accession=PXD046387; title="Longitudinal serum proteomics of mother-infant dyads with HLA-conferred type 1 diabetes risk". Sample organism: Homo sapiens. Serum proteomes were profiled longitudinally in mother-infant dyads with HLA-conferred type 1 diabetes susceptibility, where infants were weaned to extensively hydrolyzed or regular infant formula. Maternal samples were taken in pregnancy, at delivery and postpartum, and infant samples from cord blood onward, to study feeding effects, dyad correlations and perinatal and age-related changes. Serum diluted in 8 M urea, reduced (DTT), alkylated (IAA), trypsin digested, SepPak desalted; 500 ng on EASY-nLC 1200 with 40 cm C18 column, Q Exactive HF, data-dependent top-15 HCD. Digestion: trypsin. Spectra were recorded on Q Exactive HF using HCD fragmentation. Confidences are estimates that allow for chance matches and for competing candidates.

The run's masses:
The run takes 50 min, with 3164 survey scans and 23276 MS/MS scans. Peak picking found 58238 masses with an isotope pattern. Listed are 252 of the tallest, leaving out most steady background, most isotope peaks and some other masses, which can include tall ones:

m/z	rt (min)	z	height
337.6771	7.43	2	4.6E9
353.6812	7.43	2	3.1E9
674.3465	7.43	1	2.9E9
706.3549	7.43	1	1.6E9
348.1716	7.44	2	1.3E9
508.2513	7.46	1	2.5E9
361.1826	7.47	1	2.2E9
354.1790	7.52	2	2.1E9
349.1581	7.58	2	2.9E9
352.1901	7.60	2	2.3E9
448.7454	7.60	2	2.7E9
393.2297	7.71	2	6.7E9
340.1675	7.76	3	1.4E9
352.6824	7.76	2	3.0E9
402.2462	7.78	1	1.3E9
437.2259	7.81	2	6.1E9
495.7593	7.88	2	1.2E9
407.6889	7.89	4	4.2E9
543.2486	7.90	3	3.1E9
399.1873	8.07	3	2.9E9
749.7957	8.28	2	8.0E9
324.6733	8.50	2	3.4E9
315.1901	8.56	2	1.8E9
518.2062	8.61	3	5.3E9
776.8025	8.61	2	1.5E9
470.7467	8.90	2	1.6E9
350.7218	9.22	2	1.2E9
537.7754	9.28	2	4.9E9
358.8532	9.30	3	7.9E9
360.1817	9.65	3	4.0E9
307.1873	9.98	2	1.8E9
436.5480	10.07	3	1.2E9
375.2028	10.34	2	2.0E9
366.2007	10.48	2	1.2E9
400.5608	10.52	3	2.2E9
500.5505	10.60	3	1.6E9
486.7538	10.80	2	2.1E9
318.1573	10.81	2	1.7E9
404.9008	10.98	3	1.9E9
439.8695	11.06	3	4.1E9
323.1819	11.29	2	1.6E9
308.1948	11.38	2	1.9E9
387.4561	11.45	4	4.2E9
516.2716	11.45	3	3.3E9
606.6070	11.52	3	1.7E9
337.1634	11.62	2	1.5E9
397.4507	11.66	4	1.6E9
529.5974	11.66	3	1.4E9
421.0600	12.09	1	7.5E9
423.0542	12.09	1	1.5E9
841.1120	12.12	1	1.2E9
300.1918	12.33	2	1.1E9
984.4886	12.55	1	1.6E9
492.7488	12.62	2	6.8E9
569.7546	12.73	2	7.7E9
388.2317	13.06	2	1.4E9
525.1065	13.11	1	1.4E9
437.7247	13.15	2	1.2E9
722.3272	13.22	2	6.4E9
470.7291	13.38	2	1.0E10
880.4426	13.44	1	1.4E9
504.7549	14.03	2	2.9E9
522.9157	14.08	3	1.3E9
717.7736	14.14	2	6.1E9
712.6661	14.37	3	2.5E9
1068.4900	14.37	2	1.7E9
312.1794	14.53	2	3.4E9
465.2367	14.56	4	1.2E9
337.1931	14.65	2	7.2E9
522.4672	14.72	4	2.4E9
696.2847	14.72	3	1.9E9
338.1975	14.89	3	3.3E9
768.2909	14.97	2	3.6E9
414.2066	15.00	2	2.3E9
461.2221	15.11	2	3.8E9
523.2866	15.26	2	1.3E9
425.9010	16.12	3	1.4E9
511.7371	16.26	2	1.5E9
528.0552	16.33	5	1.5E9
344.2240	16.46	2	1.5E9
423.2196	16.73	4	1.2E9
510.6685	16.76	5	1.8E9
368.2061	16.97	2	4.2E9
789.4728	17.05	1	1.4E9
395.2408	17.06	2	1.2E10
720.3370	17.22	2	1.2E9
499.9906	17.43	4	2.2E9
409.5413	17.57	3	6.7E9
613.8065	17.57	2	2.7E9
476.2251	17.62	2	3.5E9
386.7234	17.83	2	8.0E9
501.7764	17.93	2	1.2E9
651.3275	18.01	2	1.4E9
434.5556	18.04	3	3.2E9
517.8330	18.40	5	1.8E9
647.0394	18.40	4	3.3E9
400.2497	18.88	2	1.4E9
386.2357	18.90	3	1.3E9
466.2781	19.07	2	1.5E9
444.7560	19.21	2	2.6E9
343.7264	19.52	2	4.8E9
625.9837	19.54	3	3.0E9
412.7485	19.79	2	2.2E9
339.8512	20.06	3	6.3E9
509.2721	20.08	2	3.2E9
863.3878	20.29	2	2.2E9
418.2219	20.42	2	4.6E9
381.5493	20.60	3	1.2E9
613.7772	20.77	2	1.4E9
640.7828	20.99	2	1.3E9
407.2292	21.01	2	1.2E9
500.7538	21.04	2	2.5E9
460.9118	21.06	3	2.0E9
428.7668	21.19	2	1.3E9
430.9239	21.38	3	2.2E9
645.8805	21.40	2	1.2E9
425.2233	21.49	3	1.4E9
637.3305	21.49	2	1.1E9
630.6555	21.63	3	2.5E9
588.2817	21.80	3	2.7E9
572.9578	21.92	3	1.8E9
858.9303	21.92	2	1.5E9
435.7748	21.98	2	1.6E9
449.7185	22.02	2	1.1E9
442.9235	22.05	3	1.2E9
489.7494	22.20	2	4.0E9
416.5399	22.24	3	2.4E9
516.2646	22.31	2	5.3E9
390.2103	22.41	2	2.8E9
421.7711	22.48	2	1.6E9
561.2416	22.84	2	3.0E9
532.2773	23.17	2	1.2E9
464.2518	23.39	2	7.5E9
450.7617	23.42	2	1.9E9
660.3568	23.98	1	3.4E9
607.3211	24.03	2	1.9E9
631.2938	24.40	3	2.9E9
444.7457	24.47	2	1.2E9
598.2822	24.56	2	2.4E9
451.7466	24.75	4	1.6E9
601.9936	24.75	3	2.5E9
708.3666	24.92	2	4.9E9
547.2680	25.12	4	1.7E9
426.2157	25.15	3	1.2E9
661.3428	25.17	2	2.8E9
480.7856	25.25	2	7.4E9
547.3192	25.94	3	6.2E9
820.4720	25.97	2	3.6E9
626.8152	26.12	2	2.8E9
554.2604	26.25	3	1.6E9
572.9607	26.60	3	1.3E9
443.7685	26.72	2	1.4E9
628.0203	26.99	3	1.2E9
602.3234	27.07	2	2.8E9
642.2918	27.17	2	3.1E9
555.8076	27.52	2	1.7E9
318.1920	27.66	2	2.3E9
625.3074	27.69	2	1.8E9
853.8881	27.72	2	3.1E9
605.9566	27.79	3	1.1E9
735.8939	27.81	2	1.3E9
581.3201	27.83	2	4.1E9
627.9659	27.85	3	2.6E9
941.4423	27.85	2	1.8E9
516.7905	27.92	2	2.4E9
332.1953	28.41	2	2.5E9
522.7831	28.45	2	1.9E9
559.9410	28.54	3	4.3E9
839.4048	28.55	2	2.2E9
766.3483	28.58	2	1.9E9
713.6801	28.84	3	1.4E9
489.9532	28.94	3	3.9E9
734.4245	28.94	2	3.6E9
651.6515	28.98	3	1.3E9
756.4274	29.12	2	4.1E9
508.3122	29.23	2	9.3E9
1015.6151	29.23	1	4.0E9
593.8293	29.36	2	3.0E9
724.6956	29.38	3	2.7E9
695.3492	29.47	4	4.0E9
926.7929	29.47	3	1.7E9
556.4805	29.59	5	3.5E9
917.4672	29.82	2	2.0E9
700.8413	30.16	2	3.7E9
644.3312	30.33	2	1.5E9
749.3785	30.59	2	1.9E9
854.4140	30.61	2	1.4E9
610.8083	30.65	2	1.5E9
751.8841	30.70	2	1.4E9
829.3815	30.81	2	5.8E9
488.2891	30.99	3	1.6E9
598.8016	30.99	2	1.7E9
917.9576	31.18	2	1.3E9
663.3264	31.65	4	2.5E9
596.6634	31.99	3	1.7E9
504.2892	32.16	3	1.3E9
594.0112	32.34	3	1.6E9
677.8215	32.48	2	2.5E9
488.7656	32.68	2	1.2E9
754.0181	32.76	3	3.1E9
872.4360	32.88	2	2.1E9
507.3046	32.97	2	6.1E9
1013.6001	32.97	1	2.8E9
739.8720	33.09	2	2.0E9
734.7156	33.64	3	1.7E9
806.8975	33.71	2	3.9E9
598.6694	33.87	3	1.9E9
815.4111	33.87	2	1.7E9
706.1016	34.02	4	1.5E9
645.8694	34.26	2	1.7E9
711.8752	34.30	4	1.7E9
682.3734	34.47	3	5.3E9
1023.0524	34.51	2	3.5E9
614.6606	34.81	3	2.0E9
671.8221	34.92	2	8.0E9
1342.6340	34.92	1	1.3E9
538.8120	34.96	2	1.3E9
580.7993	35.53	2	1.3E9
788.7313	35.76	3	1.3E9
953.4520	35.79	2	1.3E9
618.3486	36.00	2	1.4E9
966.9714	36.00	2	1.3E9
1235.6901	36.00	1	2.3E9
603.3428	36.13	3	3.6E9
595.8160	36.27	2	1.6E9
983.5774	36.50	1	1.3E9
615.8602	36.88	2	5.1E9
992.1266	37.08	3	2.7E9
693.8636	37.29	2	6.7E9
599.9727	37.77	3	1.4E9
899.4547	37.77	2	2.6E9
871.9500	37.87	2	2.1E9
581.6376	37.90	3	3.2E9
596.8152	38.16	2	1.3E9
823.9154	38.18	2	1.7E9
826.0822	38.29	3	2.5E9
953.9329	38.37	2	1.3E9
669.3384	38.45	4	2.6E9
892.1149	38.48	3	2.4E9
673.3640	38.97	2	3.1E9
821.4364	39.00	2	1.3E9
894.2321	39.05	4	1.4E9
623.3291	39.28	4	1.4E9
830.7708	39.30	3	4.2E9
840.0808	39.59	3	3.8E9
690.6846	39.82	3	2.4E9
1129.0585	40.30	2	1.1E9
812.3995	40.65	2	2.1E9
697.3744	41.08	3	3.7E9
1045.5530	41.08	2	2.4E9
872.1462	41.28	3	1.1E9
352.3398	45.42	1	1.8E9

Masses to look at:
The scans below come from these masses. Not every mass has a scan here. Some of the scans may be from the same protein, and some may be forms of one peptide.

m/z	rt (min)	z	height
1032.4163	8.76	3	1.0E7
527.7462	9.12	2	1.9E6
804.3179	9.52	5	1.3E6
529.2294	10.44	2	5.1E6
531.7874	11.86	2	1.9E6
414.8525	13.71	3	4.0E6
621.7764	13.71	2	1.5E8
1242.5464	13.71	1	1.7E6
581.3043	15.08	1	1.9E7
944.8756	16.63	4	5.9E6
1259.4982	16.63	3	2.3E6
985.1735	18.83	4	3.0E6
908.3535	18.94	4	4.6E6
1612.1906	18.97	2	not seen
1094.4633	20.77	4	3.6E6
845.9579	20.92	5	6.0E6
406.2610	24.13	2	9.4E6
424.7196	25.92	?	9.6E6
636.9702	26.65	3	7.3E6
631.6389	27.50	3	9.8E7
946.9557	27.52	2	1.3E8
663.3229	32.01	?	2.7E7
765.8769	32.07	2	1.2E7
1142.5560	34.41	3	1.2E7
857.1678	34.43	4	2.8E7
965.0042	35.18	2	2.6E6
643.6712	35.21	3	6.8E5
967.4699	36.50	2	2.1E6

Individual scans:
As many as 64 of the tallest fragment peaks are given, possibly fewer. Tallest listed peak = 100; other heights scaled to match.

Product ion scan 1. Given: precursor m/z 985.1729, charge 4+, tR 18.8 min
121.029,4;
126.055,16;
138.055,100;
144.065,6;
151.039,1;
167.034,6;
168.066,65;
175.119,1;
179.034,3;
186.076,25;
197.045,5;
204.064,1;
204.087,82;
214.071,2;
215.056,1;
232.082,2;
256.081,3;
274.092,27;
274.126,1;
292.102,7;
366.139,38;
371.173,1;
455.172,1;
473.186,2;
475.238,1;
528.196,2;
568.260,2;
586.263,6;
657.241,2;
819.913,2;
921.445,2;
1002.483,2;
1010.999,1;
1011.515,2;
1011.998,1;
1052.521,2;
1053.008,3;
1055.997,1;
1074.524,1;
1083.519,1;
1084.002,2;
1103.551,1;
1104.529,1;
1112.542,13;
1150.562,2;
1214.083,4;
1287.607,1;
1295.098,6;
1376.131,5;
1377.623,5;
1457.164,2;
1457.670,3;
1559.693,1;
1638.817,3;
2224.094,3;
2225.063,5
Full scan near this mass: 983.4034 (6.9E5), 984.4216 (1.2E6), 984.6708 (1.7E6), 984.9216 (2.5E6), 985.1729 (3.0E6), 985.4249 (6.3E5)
Ions assigned: y1+ (175.119), b3+ (371.173), b5+ (586.263), b10+ (1150.562), b11+ (1287.607), b5-H2O+ (568.260), HexNAc fragment (138.055), HexNAc fragment (144.065), HexNAc-2H2O (168.066), HexNAc-H2O (186.076), HexNAc (204.087), HexHexNAc (366.139), Hex2HexNAc (528.196), Y0++ (1010.999), Y1++ (1112.542), Y2++ (1214.083), Y3++ (1295.098), Y4++ (1376.131), Y5++ (1457.164), Y1+ (2224.094), Y5++ M+1 (1457.670)
Sequence: IPC[Carbamidomethyl]SQPPQIEHGTINSSR plus an N-glycan near 1915 Da; its composition is open, taking the precursor as the M+2 isotope peak
Confidence in the match: fairly confident, 90%

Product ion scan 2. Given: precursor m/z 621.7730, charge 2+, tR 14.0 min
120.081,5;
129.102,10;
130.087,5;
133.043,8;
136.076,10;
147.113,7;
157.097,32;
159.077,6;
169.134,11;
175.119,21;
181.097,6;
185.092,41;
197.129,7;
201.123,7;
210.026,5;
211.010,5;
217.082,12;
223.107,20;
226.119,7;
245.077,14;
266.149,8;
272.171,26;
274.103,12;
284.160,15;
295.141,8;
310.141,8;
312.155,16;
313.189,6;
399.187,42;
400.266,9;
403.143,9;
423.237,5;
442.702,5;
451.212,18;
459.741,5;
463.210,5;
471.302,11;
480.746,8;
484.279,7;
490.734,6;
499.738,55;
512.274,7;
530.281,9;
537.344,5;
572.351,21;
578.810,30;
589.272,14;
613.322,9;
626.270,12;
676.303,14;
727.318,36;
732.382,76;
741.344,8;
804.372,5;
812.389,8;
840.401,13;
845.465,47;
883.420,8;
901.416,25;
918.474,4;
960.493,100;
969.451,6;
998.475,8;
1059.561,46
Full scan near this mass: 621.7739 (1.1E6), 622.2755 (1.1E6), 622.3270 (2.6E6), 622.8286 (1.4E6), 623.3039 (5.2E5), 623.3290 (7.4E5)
Ions assigned: y1+ (175.119), y3+ (463.210), y4+ (626.270), y5+ (727.318), y6+ (840.401), y7+ (969.451), b2+ (159.077), b3+ (274.103), b4+ (403.143), imm(C(cam)) (133.043), imm(Y) (136.076)
Sequence: TGDEITYQC[Carbamidomethyl]R
Confidence in the match: fairly confident, 90%

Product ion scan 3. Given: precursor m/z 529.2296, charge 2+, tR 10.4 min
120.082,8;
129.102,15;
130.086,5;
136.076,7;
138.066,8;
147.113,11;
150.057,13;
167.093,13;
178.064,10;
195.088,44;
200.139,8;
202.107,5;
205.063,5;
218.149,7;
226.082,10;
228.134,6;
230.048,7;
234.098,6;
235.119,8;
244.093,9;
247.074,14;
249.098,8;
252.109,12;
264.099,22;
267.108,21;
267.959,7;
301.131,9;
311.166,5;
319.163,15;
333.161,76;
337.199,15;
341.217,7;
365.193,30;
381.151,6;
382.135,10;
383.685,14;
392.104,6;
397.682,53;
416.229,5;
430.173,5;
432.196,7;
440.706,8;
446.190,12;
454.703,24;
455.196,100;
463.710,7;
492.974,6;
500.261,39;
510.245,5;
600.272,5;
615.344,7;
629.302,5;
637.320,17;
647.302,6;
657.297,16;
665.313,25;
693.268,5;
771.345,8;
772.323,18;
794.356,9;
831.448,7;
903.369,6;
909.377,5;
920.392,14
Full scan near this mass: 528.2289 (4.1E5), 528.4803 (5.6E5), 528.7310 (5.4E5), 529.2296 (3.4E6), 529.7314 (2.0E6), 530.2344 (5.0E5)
Ions assigned: y1+ (150.057), y2+ (264.099), y5+ (693.268), y8+ (920.392), b2+ (195.088), b3+ (252.109), b4+ (365.193), b6+ (665.313), b6++ (333.161), b7+ (794.356), b7++ (397.682), b8++ (454.703), y2-NH3+ (247.074), y8-NH3+ (903.369), b3-H2O+ (234.098), b5-H2O+ (510.245), b6-H2O+ (647.302), b8-NH3++ (446.190), a2+ (167.093), a4+ (337.199), a6+ (637.320), internal-EN-H2O (226.082), internal-GGL (228.134), internal-EN (244.093), internal-HE-H2O (249.098), internal-HE (267.108), internal-YH (301.131), internal-HEN (381.151), internal-YHE (430.173), imm(Y) (136.076)
Sequence: HGGLYHENM
Confidence in the match: confident, 99%

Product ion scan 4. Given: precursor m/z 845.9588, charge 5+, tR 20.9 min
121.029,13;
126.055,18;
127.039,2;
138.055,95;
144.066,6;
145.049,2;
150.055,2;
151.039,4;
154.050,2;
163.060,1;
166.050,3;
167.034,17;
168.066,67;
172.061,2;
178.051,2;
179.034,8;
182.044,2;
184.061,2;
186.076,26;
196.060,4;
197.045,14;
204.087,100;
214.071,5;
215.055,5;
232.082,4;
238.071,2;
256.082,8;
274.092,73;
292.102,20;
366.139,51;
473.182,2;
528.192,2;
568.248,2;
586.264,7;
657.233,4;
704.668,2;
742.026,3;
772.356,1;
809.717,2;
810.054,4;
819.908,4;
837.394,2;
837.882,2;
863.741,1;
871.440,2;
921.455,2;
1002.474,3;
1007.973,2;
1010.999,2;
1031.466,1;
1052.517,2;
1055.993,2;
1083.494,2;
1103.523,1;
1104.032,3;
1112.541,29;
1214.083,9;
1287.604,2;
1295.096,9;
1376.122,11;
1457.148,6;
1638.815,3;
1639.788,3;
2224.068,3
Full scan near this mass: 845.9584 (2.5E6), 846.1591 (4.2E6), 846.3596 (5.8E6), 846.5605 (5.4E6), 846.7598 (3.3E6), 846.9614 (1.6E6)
Ions assigned: -
Sequence: no confident match

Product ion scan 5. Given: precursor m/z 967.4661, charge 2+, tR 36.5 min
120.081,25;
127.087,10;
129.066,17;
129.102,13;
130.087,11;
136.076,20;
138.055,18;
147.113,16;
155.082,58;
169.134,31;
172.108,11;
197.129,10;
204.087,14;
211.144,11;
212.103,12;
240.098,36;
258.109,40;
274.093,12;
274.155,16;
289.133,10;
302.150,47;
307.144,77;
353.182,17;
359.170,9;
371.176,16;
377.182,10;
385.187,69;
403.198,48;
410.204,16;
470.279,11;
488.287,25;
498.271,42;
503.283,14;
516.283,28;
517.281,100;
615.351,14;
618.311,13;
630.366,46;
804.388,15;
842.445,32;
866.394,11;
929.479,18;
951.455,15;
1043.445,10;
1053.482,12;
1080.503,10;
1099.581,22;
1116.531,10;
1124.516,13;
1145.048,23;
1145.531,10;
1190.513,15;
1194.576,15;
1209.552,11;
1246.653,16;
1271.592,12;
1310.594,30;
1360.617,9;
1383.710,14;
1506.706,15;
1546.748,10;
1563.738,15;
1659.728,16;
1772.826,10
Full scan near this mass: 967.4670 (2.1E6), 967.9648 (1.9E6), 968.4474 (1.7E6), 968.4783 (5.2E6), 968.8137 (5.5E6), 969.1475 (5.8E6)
Ions assigned: y1+ (147.113), y2+ (307.144), y4+ (517.281), y5+ (630.366), y7+ (842.445), y8+ (929.479), y10+ (1099.581), y11+ (1246.653), y12+ (1383.710), y1-H2O+ (129.102), y1-NH3+ (130.087), y2-H2O+ (289.133), y3-NH3+ (403.198), internal-PIC[Carbamidomethyl] (371.176), imm(F) (120.081), imm(Y) (136.076)
Sequence: VQC[Carbamidomethyl]YHFGLSPDLPIC[Carbamidomethyl]K
Confidence in the match: confident, 98%

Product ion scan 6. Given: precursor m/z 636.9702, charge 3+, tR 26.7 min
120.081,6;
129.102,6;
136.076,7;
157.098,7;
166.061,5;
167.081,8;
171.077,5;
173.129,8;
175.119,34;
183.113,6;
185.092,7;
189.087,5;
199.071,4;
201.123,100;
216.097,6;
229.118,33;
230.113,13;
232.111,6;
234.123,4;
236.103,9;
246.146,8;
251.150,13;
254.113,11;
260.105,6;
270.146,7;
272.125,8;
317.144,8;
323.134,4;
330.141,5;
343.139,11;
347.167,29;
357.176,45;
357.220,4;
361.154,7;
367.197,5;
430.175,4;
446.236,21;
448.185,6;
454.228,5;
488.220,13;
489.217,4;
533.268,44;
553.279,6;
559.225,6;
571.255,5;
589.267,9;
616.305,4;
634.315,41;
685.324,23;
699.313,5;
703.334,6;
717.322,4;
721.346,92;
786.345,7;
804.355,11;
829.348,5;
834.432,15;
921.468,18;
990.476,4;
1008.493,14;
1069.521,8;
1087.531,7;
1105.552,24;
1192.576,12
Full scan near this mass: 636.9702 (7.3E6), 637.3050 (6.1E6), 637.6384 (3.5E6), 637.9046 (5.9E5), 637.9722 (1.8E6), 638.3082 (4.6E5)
Ions assigned: -
Sequence: none found

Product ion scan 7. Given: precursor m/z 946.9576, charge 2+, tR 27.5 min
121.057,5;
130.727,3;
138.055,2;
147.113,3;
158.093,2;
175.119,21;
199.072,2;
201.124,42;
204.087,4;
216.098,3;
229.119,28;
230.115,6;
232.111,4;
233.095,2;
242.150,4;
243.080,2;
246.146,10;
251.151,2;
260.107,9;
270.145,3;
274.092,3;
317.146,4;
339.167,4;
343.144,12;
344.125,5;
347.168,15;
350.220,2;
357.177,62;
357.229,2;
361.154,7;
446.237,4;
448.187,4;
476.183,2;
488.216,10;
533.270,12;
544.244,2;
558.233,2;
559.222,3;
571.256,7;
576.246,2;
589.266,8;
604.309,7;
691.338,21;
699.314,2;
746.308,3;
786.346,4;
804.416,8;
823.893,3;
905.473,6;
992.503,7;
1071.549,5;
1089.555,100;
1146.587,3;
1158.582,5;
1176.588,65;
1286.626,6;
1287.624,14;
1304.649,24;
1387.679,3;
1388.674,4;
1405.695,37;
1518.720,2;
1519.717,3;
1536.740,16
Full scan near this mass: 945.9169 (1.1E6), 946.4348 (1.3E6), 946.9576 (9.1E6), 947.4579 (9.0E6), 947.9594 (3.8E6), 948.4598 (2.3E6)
Ions assigned: y1+ (175.119), y3+ (347.168), y4+ (446.237), y5+ (533.270), y6+ (604.309), y7+ (691.338), y8+ (804.416), y9+ (905.473), y10+ (992.503), y11+ (1089.555), y12+ (1176.588), y13+ (1304.649), y14+ (1405.695), y15+ (1536.740), b2+ (229.119), b3+ (357.177), b4+ (488.216), b5+ (589.266), y1-NH3+ (158.093), y11-H2O+ (1071.549), y12-H2O+ (1158.582), y13-H2O+ (1286.626), y13-NH3+ (1287.624), y14-H2O+ (1387.679), y14-NH3+ (1388.674), y15-H2O+ (1518.720), y15-NH3+ (1519.717), y16-H2O++ (823.893), b3-H2O+ (339.167), b5-H2O+ (571.256), b6-H2O+ (699.314), b7-H2O+ (786.346), a2+ (201.124), internal-QS (216.098), internal-TQ (230.115), internal-QM-CO (232.111), internal-MT (233.095), internal-IQ (242.150), internal-QM (260.107), internal-TQS (317.146), internal-QMT-H2O (343.144), internal-QMT (361.154), internal-MTQS (448.187)
Sequence: DIQMTQSPSTLSASVGDR
Confidence in the match: confident, 99%

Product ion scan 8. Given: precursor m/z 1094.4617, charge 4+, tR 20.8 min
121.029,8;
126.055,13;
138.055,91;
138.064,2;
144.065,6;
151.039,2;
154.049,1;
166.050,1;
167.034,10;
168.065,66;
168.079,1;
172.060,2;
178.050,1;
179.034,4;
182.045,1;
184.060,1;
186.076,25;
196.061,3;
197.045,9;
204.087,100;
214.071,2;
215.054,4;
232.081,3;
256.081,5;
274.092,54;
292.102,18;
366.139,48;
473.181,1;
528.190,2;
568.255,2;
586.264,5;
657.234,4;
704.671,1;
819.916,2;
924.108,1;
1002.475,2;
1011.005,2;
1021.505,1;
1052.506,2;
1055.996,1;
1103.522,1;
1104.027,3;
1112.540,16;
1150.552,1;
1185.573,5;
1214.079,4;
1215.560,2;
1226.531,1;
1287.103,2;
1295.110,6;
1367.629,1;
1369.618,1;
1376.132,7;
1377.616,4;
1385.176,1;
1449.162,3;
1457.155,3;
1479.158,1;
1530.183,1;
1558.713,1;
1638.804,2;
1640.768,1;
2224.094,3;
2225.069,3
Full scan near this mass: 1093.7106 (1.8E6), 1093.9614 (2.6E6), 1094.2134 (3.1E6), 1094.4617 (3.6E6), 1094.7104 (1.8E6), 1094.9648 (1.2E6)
Ions assigned: -
Sequence: no reliable match

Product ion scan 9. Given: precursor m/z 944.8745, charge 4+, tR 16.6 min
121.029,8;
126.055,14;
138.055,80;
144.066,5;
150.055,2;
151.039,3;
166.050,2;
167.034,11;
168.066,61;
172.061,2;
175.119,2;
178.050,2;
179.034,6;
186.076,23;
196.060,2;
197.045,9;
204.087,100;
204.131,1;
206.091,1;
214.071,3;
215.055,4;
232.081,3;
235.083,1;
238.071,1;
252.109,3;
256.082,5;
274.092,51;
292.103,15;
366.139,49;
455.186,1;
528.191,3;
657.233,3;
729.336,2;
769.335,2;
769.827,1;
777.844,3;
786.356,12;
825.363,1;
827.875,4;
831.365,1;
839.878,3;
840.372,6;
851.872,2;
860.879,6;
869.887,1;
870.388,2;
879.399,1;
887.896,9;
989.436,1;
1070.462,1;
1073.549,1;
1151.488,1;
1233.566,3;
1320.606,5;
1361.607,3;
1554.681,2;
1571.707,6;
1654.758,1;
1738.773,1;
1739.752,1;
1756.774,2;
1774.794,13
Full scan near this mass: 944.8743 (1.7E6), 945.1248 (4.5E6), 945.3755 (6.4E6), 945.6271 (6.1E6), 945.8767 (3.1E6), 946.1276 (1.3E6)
Ions assigned: y1+ (175.119), y9+ (1073.549), y10+ (1233.566), y11+ (1320.606), y12++ (729.336), b2+ (252.109), b2-NH3+ (235.083), HexNAc fragment (138.055), HexNAc fragment (144.066), HexNAc-2H2O (168.066), HexNAc-H2O (186.076), HexNAc (204.087), NeuAc-H2O (274.092), NeuAc (292.103), HexHexNAc (366.139), Hex2HexNAc (528.191), HexHexNAcNeuAc (657.233), Y0++ (786.356), Y1++ (887.896), Y2++ (989.436), Y3++ (1070.462), Y4++ (1151.488), Y0+ (1571.707), Y1+ (1774.794)
Sequence: N[Glycan:HexNAc4Hex5NeuAc2]HSC[Carbamidomethyl]EPC[Carbamidomethyl]QTLAVR
Confidence in the match: fairly confident, 90%

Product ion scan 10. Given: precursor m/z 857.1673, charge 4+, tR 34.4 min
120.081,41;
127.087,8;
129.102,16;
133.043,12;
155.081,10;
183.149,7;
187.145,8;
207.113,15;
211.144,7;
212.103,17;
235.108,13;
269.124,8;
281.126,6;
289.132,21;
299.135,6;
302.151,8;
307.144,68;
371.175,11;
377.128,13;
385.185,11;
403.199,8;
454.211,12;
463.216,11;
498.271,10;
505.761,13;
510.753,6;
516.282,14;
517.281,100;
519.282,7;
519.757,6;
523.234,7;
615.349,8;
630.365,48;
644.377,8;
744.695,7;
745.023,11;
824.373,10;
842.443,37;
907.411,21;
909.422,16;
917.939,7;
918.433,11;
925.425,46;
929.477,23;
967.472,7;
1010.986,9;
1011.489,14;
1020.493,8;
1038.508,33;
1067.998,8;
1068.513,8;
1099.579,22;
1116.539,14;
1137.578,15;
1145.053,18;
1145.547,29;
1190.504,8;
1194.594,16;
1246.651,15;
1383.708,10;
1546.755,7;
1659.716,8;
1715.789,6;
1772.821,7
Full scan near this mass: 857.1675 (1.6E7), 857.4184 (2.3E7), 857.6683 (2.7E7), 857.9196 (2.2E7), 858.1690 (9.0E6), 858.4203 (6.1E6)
Relative to scan 5, the neutral mass is about 1491.72 Da heavier. Recurring here: that scan's y2+, y4+, y5+, y7+, y8+, y10+, y11+ and y12+.
Ions assigned: y2+ (307.144), y4+ (517.281), y5+ (630.365), y7+ (842.443), y8+ (929.477), y10+ (1099.579), y11+ (1246.651), y12+ (1383.708), y15++ (917.939), y16++ (967.472), y17++ (1010.986), y18++ (1067.998), y19++ (1116.539), y19+++ (744.695), y20++ (1145.053), b2+ (235.108), b4+ (523.234), b7+ (824.373), b8+ (925.425), b8++ (463.216), b9+ (1038.508), b9++ (519.757), b10+ (1137.578), b11+ (1194.594), y1-H2O+ (129.102), y2-H2O+ (289.132), y3-NH3+ (403.199), y15-NH3++ (909.422), b3-H2O+ (377.128), b8-H2O+ (907.411), b8-H2O++ (454.211), b9-H2O+ (1020.493), b9-H2O++ (510.753), a2+ (207.113), internal-PG-CO (127.087), internal-PG (155.081), internal-LP-CO (183.149), internal-LP (211.144), internal-PN (212.103), internal-GPN (269.124), internal-PNS-H2O (281.126), internal-PNS (299.135), internal-PGF (302.151), internal-PIC[Carbamidomethyl] (371.175), internal-PGFTI (516.282), internal-PGFTIV (615.349), imm(F) (120.081), imm(C(cam)) (133.043), y19+++ M+1 (745.023), y15++ M+1 (918.433), y17++ M+1 (1011.489), y20++ M+1 (1145.547)
Sequence: FSC[Carbamidomethyl]KPGFTIVGPNSVQC[Carbamidomethyl]YHFGLSPDLPIC[Carbamidomethyl]K
Confidence in the match: confident, 99%

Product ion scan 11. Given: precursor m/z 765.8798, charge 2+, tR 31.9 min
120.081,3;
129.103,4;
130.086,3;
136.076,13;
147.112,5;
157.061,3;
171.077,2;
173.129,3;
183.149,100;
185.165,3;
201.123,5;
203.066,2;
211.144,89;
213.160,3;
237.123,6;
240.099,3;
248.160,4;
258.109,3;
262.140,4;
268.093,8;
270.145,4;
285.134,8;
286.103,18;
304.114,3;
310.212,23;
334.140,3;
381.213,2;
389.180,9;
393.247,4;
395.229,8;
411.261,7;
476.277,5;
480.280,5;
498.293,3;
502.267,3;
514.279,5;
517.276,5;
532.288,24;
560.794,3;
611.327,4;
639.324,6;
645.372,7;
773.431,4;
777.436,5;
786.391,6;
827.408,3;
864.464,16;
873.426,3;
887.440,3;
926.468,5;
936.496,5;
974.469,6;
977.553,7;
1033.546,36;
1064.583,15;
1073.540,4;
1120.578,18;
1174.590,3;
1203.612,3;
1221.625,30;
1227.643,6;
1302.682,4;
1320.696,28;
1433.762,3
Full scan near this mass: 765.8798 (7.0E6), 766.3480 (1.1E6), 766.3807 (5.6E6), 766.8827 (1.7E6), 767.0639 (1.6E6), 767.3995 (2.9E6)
Ions assigned: y1+ (147.112), y2+ (262.140), y4+ (476.277), y7+ (777.436), y8+ (864.464), y9+ (977.553), y10+ (1064.583), y11+ (1227.643), b2+ (203.066), b3+ (304.114), y1-H2O+ (129.103), y1-NH3+ (130.086), b3-H2O+ (286.103), imm(Y) (136.076)
Sequence: DSTYSLSSTLTLS[Formyl]K
Confidence in the match: fairly confident, 90%

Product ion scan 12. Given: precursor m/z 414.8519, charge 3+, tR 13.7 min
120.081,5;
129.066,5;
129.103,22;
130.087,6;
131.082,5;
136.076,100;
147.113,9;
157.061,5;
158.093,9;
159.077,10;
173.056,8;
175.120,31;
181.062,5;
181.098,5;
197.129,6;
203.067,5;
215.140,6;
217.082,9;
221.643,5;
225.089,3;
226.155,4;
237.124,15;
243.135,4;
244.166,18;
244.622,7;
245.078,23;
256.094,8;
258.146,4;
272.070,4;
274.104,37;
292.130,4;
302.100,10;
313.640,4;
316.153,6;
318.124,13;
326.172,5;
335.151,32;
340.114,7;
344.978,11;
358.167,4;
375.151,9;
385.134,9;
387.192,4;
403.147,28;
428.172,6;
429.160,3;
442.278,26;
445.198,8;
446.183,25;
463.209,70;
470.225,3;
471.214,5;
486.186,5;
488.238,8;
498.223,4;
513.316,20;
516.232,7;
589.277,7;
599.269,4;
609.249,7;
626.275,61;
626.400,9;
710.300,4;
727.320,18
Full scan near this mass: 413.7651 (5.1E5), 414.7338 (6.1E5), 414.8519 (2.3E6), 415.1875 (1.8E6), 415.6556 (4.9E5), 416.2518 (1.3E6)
Same neutral mass as scan 2, at another charge and at about the same time. Recurring here: scan 2's b2+, b3+, b4+, y1+, y3+, y4+ and y5+.
Ions assigned: y1+ (175.120), y2+ (335.151), y3+ (463.209), y4+ (626.275), y4++ (313.640), y5+ (727.320), b2+ (159.077), b3+ (274.104), b4+ (403.147), b5+ (516.232), y1-NH3+ (158.093), y2-NH3+ (318.124), y3-H2O+ (445.198), y3-NH3+ (446.183), y4-NH3+ (609.249), y5-NH3+ (710.300), b3-H2O+ (256.094), b4-H2O+ (385.134), b5-H2O+ (498.223), b6-H2O+ (599.269), a2+ (131.082), a4+ (375.151), a5+ (488.238), internal-GD (173.056), internal-IT-H2O (197.129), internal-IT (215.140), internal-DE-CO (217.082), internal-EI (243.135), internal-DE (245.078), internal-YQ (292.130), internal-GDE (302.100), imm(Y) (136.076)
Sequence: TGDEITYQC[Carbamidomethyl]R
Confidence in the match: confident, 99%
Probably co-isolated: SDIAPVAR, charge 2, m/z 414.73; its peaks: b2+ (203.067), b3+ (316.153), b4+ (387.192), y4+ (442.278), y5+ (513.316), y6+ (626.400)

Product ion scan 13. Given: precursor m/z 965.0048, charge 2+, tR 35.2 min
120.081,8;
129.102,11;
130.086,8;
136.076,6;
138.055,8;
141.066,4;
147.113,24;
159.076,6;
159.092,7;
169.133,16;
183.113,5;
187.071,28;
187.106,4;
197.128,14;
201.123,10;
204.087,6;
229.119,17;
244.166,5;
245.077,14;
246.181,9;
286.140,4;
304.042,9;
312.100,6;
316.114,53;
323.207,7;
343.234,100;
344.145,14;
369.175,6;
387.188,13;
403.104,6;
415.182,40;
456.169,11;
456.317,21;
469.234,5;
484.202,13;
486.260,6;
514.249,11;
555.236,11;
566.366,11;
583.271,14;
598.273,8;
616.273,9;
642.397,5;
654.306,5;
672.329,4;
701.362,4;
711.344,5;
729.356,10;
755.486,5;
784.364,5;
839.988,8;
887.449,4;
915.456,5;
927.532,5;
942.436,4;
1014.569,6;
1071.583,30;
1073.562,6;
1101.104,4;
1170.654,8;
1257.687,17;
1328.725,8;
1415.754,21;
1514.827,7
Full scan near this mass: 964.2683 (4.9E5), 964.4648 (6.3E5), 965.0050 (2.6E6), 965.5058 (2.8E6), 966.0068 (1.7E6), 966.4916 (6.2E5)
Ions assigned: y1+ (147.113), y2+ (246.181), y3+ (343.234), y4+ (456.317), y5+ (642.397), y6+ (755.486), y8+ (927.532), y9+ (1014.569), y10+ (1071.583), y11+ (1170.654), y12+ (1257.687), y13+ (1328.725), y14+ (1415.754), y15+ (1514.827), b2+ (187.071), b3+ (316.114), b4+ (415.182), b5+ (514.249), b7+ (672.329), y1-H2O+ (129.102), y1-NH3+ (130.086), b6-H2O+ (583.271), b7-H2O+ (654.306), a2+ (159.076), a4+ (387.188), a5+ (486.260), internal-PV-CO (169.133), internal-VS (187.106), internal-PV (197.128), internal-EV-CO (201.123), internal-EV (229.119), internal-DE (245.077), internal-GDL (286.140), internal-DEV (344.145), imm(W) (159.092)
Sequence: ADEVVSASVGSGDLWIPVK
Confidence in the match: confident, 99%

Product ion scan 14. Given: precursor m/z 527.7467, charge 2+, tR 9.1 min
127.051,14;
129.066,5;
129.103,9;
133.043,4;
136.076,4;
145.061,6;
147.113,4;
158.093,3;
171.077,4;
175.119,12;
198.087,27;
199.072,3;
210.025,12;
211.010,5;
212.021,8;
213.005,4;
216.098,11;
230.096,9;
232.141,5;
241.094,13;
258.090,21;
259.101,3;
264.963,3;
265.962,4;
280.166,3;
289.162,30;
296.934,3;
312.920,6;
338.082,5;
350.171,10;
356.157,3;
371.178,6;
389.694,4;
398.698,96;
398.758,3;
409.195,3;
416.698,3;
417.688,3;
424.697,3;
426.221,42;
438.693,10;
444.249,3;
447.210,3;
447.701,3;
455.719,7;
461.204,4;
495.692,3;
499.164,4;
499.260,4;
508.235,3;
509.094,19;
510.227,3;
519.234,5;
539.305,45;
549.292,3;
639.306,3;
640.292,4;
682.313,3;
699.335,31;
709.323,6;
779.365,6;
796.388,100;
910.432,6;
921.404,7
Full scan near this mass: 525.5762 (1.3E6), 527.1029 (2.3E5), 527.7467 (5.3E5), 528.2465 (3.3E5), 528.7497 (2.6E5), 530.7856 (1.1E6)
Ions assigned: y1+ (175.119), y2+ (232.141), y3+ (289.162), y4+ (426.221), y5+ (539.305), y6+ (699.335), y6++ (350.171), y7+ (796.388), y7++ (398.698), y8+ (910.432), y8++ (455.719), b1+ (145.061), b2+ (259.101), b3+ (356.157), y1-NH3+ (158.093), y4-NH3+ (409.195), y6-NH3+ (682.313), y7-NH3+ (779.365), y8-NH3++ (447.210), b2-H2O+ (241.094), b4-NH3+ (499.164), precursor-NH3++ (519.234), internal-PC[Carbamidomethyl]-CO (230.096), internal-PC[Carbamidomethyl] (258.090), internal-PC[Carbamidomethyl]LH (508.235), imm(C(cam)) (133.043)
Sequence: [Carbamyl]-TNPC[Carbamidomethyl]LHGGR
Confidence in the match: fairly confident, 90%

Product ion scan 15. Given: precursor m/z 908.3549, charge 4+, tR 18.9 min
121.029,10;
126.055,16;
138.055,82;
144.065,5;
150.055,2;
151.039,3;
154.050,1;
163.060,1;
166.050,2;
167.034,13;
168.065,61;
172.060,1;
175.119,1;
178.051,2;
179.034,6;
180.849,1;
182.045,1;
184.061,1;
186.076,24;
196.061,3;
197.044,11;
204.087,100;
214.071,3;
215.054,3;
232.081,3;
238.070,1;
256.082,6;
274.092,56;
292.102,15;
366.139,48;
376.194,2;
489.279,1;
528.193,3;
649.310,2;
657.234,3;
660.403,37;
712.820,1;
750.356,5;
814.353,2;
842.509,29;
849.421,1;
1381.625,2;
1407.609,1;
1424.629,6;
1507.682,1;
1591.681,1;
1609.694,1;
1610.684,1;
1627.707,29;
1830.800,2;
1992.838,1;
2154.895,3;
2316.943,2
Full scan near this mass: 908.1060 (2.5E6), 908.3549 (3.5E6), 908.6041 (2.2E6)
Ions assigned: y1+ (175.119), y3+ (376.194), y4+ (489.279), y5+ (649.310), y6+ (750.356), y7+ (849.421), HexNAc fragment (138.055), HexNAc fragment (144.065), HexNAc-2H2O (168.065), HexNAc-H2O (186.076), HexNAc (204.087), NeuAc-H2O (274.092), NeuAc (292.102), HexHexNAc (366.139), Hex2HexNAc (528.193), HexHexNAcNeuAc (657.234), Y0++ (712.820), Y1++ (814.353), Y0+ (1424.629), Y1+ (1627.707), Y2+ (1830.800), Y3+ (1992.838), Y4+ (2154.895), Y5+ (2316.943)
Sequence: MDGASN[Glycan:HexNAc4Hex5NeuAc2]VTC[Carbamidomethyl]INSR via the M+1 peak
Confidence in the match: fairly confident, 90%

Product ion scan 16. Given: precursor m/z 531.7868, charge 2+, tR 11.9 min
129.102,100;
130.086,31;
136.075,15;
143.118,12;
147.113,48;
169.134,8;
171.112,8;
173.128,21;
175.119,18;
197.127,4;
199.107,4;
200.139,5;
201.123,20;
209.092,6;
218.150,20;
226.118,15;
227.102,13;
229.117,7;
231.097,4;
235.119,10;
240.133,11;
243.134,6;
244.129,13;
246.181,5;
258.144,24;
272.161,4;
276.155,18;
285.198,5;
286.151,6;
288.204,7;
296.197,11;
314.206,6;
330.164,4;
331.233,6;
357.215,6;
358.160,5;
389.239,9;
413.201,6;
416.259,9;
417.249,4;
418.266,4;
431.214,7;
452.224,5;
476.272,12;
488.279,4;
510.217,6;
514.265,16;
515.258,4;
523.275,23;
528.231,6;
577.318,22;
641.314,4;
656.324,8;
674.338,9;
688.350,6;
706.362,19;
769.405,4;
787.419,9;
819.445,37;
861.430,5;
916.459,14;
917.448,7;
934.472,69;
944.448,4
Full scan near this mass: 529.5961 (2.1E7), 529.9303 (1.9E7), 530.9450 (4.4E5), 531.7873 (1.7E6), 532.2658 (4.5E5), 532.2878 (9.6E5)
Ions assigned: y1+ (147.113), y2+ (276.155), y3+ (389.239), y4+ (476.272), y5+ (577.318), y6+ (706.362), y7+ (819.445), y8+ (934.472), b2+ (244.129), b3+ (357.215), b6+ (674.338), b7+ (787.419), b8+ (916.459), y1-H2O+ (129.102), y1-NH3+ (130.086), y2-H2O+ (258.144), y6-H2O+ (688.350), y8-NH3+ (917.448), b2-H2O+ (226.118), b2-NH3+ (227.102), b4-NH3++ (235.119), b6-H2O+ (656.324), b7-H2O+ (769.405), precursor-NH3++ (523.275), internal-SL-CO (173.128), internal-SL (201.123), internal-DL (229.117), internal-ET (231.097), internal-LE (243.134), internal-SLE (330.164), internal-DLE (358.160), internal-LETS (431.214)
Sequence: KDLETSLEK
Confidence in the match: confident, 99%

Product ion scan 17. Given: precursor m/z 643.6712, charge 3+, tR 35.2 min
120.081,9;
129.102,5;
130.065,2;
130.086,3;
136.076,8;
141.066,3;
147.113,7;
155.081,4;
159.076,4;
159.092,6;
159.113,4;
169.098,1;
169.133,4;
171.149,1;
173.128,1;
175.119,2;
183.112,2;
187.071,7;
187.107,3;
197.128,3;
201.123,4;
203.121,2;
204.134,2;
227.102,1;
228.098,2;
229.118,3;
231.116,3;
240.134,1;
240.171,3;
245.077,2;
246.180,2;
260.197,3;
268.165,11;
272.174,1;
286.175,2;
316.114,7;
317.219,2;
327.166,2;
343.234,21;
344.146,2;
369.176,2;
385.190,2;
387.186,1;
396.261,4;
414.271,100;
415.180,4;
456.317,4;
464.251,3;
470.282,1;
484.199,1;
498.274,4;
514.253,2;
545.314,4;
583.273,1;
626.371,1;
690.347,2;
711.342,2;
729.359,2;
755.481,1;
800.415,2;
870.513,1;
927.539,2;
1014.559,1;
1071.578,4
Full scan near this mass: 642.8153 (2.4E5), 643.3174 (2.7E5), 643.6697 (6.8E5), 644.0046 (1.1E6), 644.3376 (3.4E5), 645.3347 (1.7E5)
Same neutral mass as scan 13, in a different charge state and at about the same time. Shared peaks include scan 13's b5+, y1+, y2+, y3+, y4+, y6+, y9+ and y10+.
Ions assigned: y1+ (147.113), y2+ (246.180), y3+ (343.234), y4+ (456.317), y6+ (755.481), y7+ (870.513), y9+ (1014.559), y10+ (1071.578), b2+ (187.071), b3+ (316.114), b4+ (415.180), b5+ (514.253), y1-H2O+ (129.102), y1-NH3+ (130.086), b6-H2O+ (583.273), a2+ (159.076), a4+ (387.186), internal-VVS-H2O (268.165), internal-VVS (286.175), internal-DEV (344.146), imm(W) (159.092)
Sequence: ADEVVSASVGSGDLWIPVK
Confidence in the match: confident, 99%

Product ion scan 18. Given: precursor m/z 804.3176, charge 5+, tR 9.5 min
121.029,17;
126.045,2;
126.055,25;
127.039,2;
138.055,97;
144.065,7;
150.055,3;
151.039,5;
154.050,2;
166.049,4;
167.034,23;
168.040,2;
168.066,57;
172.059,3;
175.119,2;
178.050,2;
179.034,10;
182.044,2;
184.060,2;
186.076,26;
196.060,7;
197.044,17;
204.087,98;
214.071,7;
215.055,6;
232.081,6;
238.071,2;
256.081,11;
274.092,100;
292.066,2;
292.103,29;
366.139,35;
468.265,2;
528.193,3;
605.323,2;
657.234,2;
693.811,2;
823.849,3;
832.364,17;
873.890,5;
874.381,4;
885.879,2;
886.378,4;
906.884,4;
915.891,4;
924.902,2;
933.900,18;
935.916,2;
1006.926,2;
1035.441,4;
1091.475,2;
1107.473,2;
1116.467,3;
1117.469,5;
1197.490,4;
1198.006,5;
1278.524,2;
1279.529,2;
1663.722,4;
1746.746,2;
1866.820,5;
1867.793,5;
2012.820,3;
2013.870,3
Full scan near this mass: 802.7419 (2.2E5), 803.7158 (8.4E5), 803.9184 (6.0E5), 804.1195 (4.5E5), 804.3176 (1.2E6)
Ions assigned: y1+ (175.119), y4+ (468.265), y5+ (605.323), y8+ (1091.475), y11++ (693.811), HexNAc fragment (138.055), HexNAc fragment (144.065), HexNAc-2H2O (168.066), HexNAc-H2O (186.076), HexNAc (204.087), HexHexNAc (366.139), Hex2HexNAc (528.193), Y0++ (832.364), Y1++ (933.900), Y2++ (1035.441), Y3++ (1116.467), Y4++ (1197.490), Y5++ (1278.524), Y0+ (1663.722)
Sequence: NYTGHC[Carbamidomethyl]YYHGHVR, glycosylated (about 2353 Da of glycan, composition uncertain), taking the precursor as the M+1 isotope peak
Confidence in the match: fairly confident, 90%

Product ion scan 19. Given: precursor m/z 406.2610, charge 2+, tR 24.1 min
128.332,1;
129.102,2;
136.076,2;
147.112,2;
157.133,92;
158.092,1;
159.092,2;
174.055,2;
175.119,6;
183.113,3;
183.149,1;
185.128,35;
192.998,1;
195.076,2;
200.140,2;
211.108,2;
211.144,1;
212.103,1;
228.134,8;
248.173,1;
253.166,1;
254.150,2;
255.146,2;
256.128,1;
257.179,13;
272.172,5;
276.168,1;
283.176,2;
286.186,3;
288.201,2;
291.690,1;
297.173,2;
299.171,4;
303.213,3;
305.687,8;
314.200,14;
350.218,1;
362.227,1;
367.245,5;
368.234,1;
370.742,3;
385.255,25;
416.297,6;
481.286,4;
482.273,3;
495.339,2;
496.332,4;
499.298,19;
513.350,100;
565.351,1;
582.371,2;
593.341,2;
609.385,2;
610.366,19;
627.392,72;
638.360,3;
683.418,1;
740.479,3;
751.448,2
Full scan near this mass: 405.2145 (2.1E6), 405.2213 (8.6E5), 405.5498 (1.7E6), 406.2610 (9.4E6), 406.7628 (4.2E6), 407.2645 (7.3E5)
Ions assigned: y1+ (147.112), y2+ (303.213), y3+ (416.297), y4+ (513.350), y4++ (257.179), y5+ (627.392), y5++ (314.200), y6+ (740.479), y6++ (370.742), b2+ (185.128), b3+ (299.171), y1-H2O+ (129.102), y2-NH3+ (286.186), y4-H2O+ (495.339), y5-NH3+ (610.366), y5-NH3++ (305.687), y6-NH3++ (362.227), a2+ (157.133), internal-PL-CO (183.149), internal-LN-CO (200.140), internal-PL (211.144), internal-NP (212.103), internal-LN (228.134), internal-PLR (367.245), internal-NPLR (481.286)
Sequence: ALNPLRK
Confidence in the match: confident, 99%

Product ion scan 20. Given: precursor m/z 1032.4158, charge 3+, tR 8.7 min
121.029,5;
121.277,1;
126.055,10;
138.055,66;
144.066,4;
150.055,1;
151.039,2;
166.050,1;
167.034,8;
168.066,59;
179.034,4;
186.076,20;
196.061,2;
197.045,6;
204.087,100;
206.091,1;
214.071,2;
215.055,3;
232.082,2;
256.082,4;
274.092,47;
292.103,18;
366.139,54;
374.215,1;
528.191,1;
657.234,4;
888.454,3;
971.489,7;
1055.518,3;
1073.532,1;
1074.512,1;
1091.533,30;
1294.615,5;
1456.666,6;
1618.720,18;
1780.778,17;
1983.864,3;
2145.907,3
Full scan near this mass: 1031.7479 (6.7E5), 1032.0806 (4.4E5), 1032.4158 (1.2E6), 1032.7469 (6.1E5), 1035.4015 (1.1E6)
Ions assigned: -
Sequence: no confident match

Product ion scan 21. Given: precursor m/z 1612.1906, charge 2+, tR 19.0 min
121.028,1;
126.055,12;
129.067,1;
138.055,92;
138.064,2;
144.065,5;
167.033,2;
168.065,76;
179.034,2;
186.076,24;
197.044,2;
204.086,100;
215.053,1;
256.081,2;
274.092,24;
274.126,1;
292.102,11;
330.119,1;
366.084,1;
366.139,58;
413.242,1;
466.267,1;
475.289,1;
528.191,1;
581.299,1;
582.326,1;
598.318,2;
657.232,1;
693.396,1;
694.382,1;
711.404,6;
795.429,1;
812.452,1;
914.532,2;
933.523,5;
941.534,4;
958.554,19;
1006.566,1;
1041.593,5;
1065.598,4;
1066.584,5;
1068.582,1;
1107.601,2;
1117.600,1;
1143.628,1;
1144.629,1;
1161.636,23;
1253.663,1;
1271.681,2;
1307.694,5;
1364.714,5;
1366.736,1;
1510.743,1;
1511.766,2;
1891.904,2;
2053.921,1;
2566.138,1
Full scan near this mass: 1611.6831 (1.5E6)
Ions assigned: y4+ (475.289), b4+ (413.242), b6+ (598.318), b7+ (711.404), b8+ (812.452), b5-H2O+ (466.267), b6-NH3+ (581.299), b7-H2O+ (693.396), b7-NH3+ (694.382), b8-NH3+ (795.429), HexNAc fragment (138.055), HexNAc fragment (144.065), HexNAc-2H2O (168.065), HexNAc-H2O (186.076), HexNAc (204.086), NeuAc-H2O (274.092), NeuAc (292.102), HexHexNAc (366.139), Hex2HexNAc (528.191), HexHexNAcNeuAc (657.232), Y0+ (958.554), Y1+ (1161.636), Y1+Fuc+ (1307.694), Y2+ (1364.714)
Sequence: TPLTAN[Glycan:HexNAc5Hex5Fuc1NeuAc1]ITK via the M+2 peak
Confidence in the match: fairly confident, 90%

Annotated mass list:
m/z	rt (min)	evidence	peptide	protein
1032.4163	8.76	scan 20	unknown	-
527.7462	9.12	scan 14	[Carbamyl]-TNPC[Carbamidomethyl]LHGGR	F12
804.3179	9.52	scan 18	NYTGHC[Carbamidomethyl]YYHGHVR carrying about 2353 Da of N-glycan of unsettled composition, taking the precursor as the M+1 isotope peak	a variant or close relative of ADAM12
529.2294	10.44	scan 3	HGGLYHENM	CFH
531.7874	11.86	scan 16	KDLETSLEK	ADAM12
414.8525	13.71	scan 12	TGDEITYQC[Carbamidomethyl]R	CFH
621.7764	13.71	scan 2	TGDEITYQC[Carbamidomethyl]R	CFH
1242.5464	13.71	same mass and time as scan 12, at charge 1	TGDEITYQC[Carbamidomethyl]R	CFH
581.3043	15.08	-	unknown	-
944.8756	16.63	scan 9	N[Glycan:HexNAc4Hex5NeuAc2]HSC[Carbamidomethyl]EPC[Carbamidomethyl]QTLAVR	F12
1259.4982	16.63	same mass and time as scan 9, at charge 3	N[Glycan:HexNAc4Hex5NeuAc2]HSC[Carbamidomethyl]EPC[Carbamidomethyl]QTLAVR	F12
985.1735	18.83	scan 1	IPC[Carbamidomethyl]SQPPQIEHGTINSSR with an N-glycan of about 1915 Da, composition not settled, taking the precursor as the M+2 isotope peak	CFH
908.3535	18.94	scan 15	MDGASN[Glycan:HexNAc4Hex5NeuAc2]VTC[Carbamidomethyl]INSR via the M+1 peak	CFH
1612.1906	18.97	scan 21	TPLTAN[Glycan:HexNAc5Hex5Fuc1NeuAc1]ITK via the M+2 peak	Immunoglobulin alpha-2 heavy chain (P0DOX2) (or a close relative)
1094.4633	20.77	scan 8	unknown	-
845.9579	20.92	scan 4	unknown	-
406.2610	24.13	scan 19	ALNPLRK	CFH
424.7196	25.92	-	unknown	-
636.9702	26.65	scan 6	unknown	-
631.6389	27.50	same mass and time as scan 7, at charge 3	DIQMTQSPSTLSASVGDR	Immunoglobulin kappa light chain (P0DOX7) (or a close relative)
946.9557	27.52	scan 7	DIQMTQSPSTLSASVGDR	Immunoglobulin kappa light chain (P0DOX7) (or a close relative)
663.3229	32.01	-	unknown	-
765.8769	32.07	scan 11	DSTYSLSSTLTLS[Formyl]K	Immunoglobulin kappa light chain (P0DOX7) (or a close relative)
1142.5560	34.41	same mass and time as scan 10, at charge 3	FSC[Carbamidomethyl]KPGFTIVGPNSVQC[Carbamidomethyl]YHFGLSPDLPIC[Carbamidomethyl]K	CFH
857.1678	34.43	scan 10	FSC[Carbamidomethyl]KPGFTIVGPNSVQC[Carbamidomethyl]YHFGLSPDLPIC[Carbamidomethyl]K	CFH
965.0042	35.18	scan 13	ADEVVSASVGSGDLWIPVK	ADAM12
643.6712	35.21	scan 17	ADEVVSASVGSGDLWIPVK	ADAM12
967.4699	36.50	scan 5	VQC[Carbamidomethyl]YHFGLSPDLPIC[Carbamidomethyl]K	CFH

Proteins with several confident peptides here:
- Scans 1, 2, 3, 5, 10, 12, 15 and 19: 7 peptides of Complement factor H (CFH, P08603). These scans cover residues 73-79, 286-295, 332-340, 595-624, 868-885 and 1024-1036 of its 1231 residues.
- Scans 7 and 11: 2 peptides of Immunoglobulin kappa light chain (P0DOX7). These scans cover residues 1-18 and 170-183 of its 214 residues. Each could also come from a close relative.
- Scans 9 and 14: 2 peptides of Coagulation factor XII (F12, P00748). These scans cover residues 180-188 and 433-445 of its 615 residues.
- Scans 13, 16, 17 and 18: 3 peptides of Disintegrin and metalloproteinase domain-containing protein 12 (ADAM12, O43184) or of its close relatives.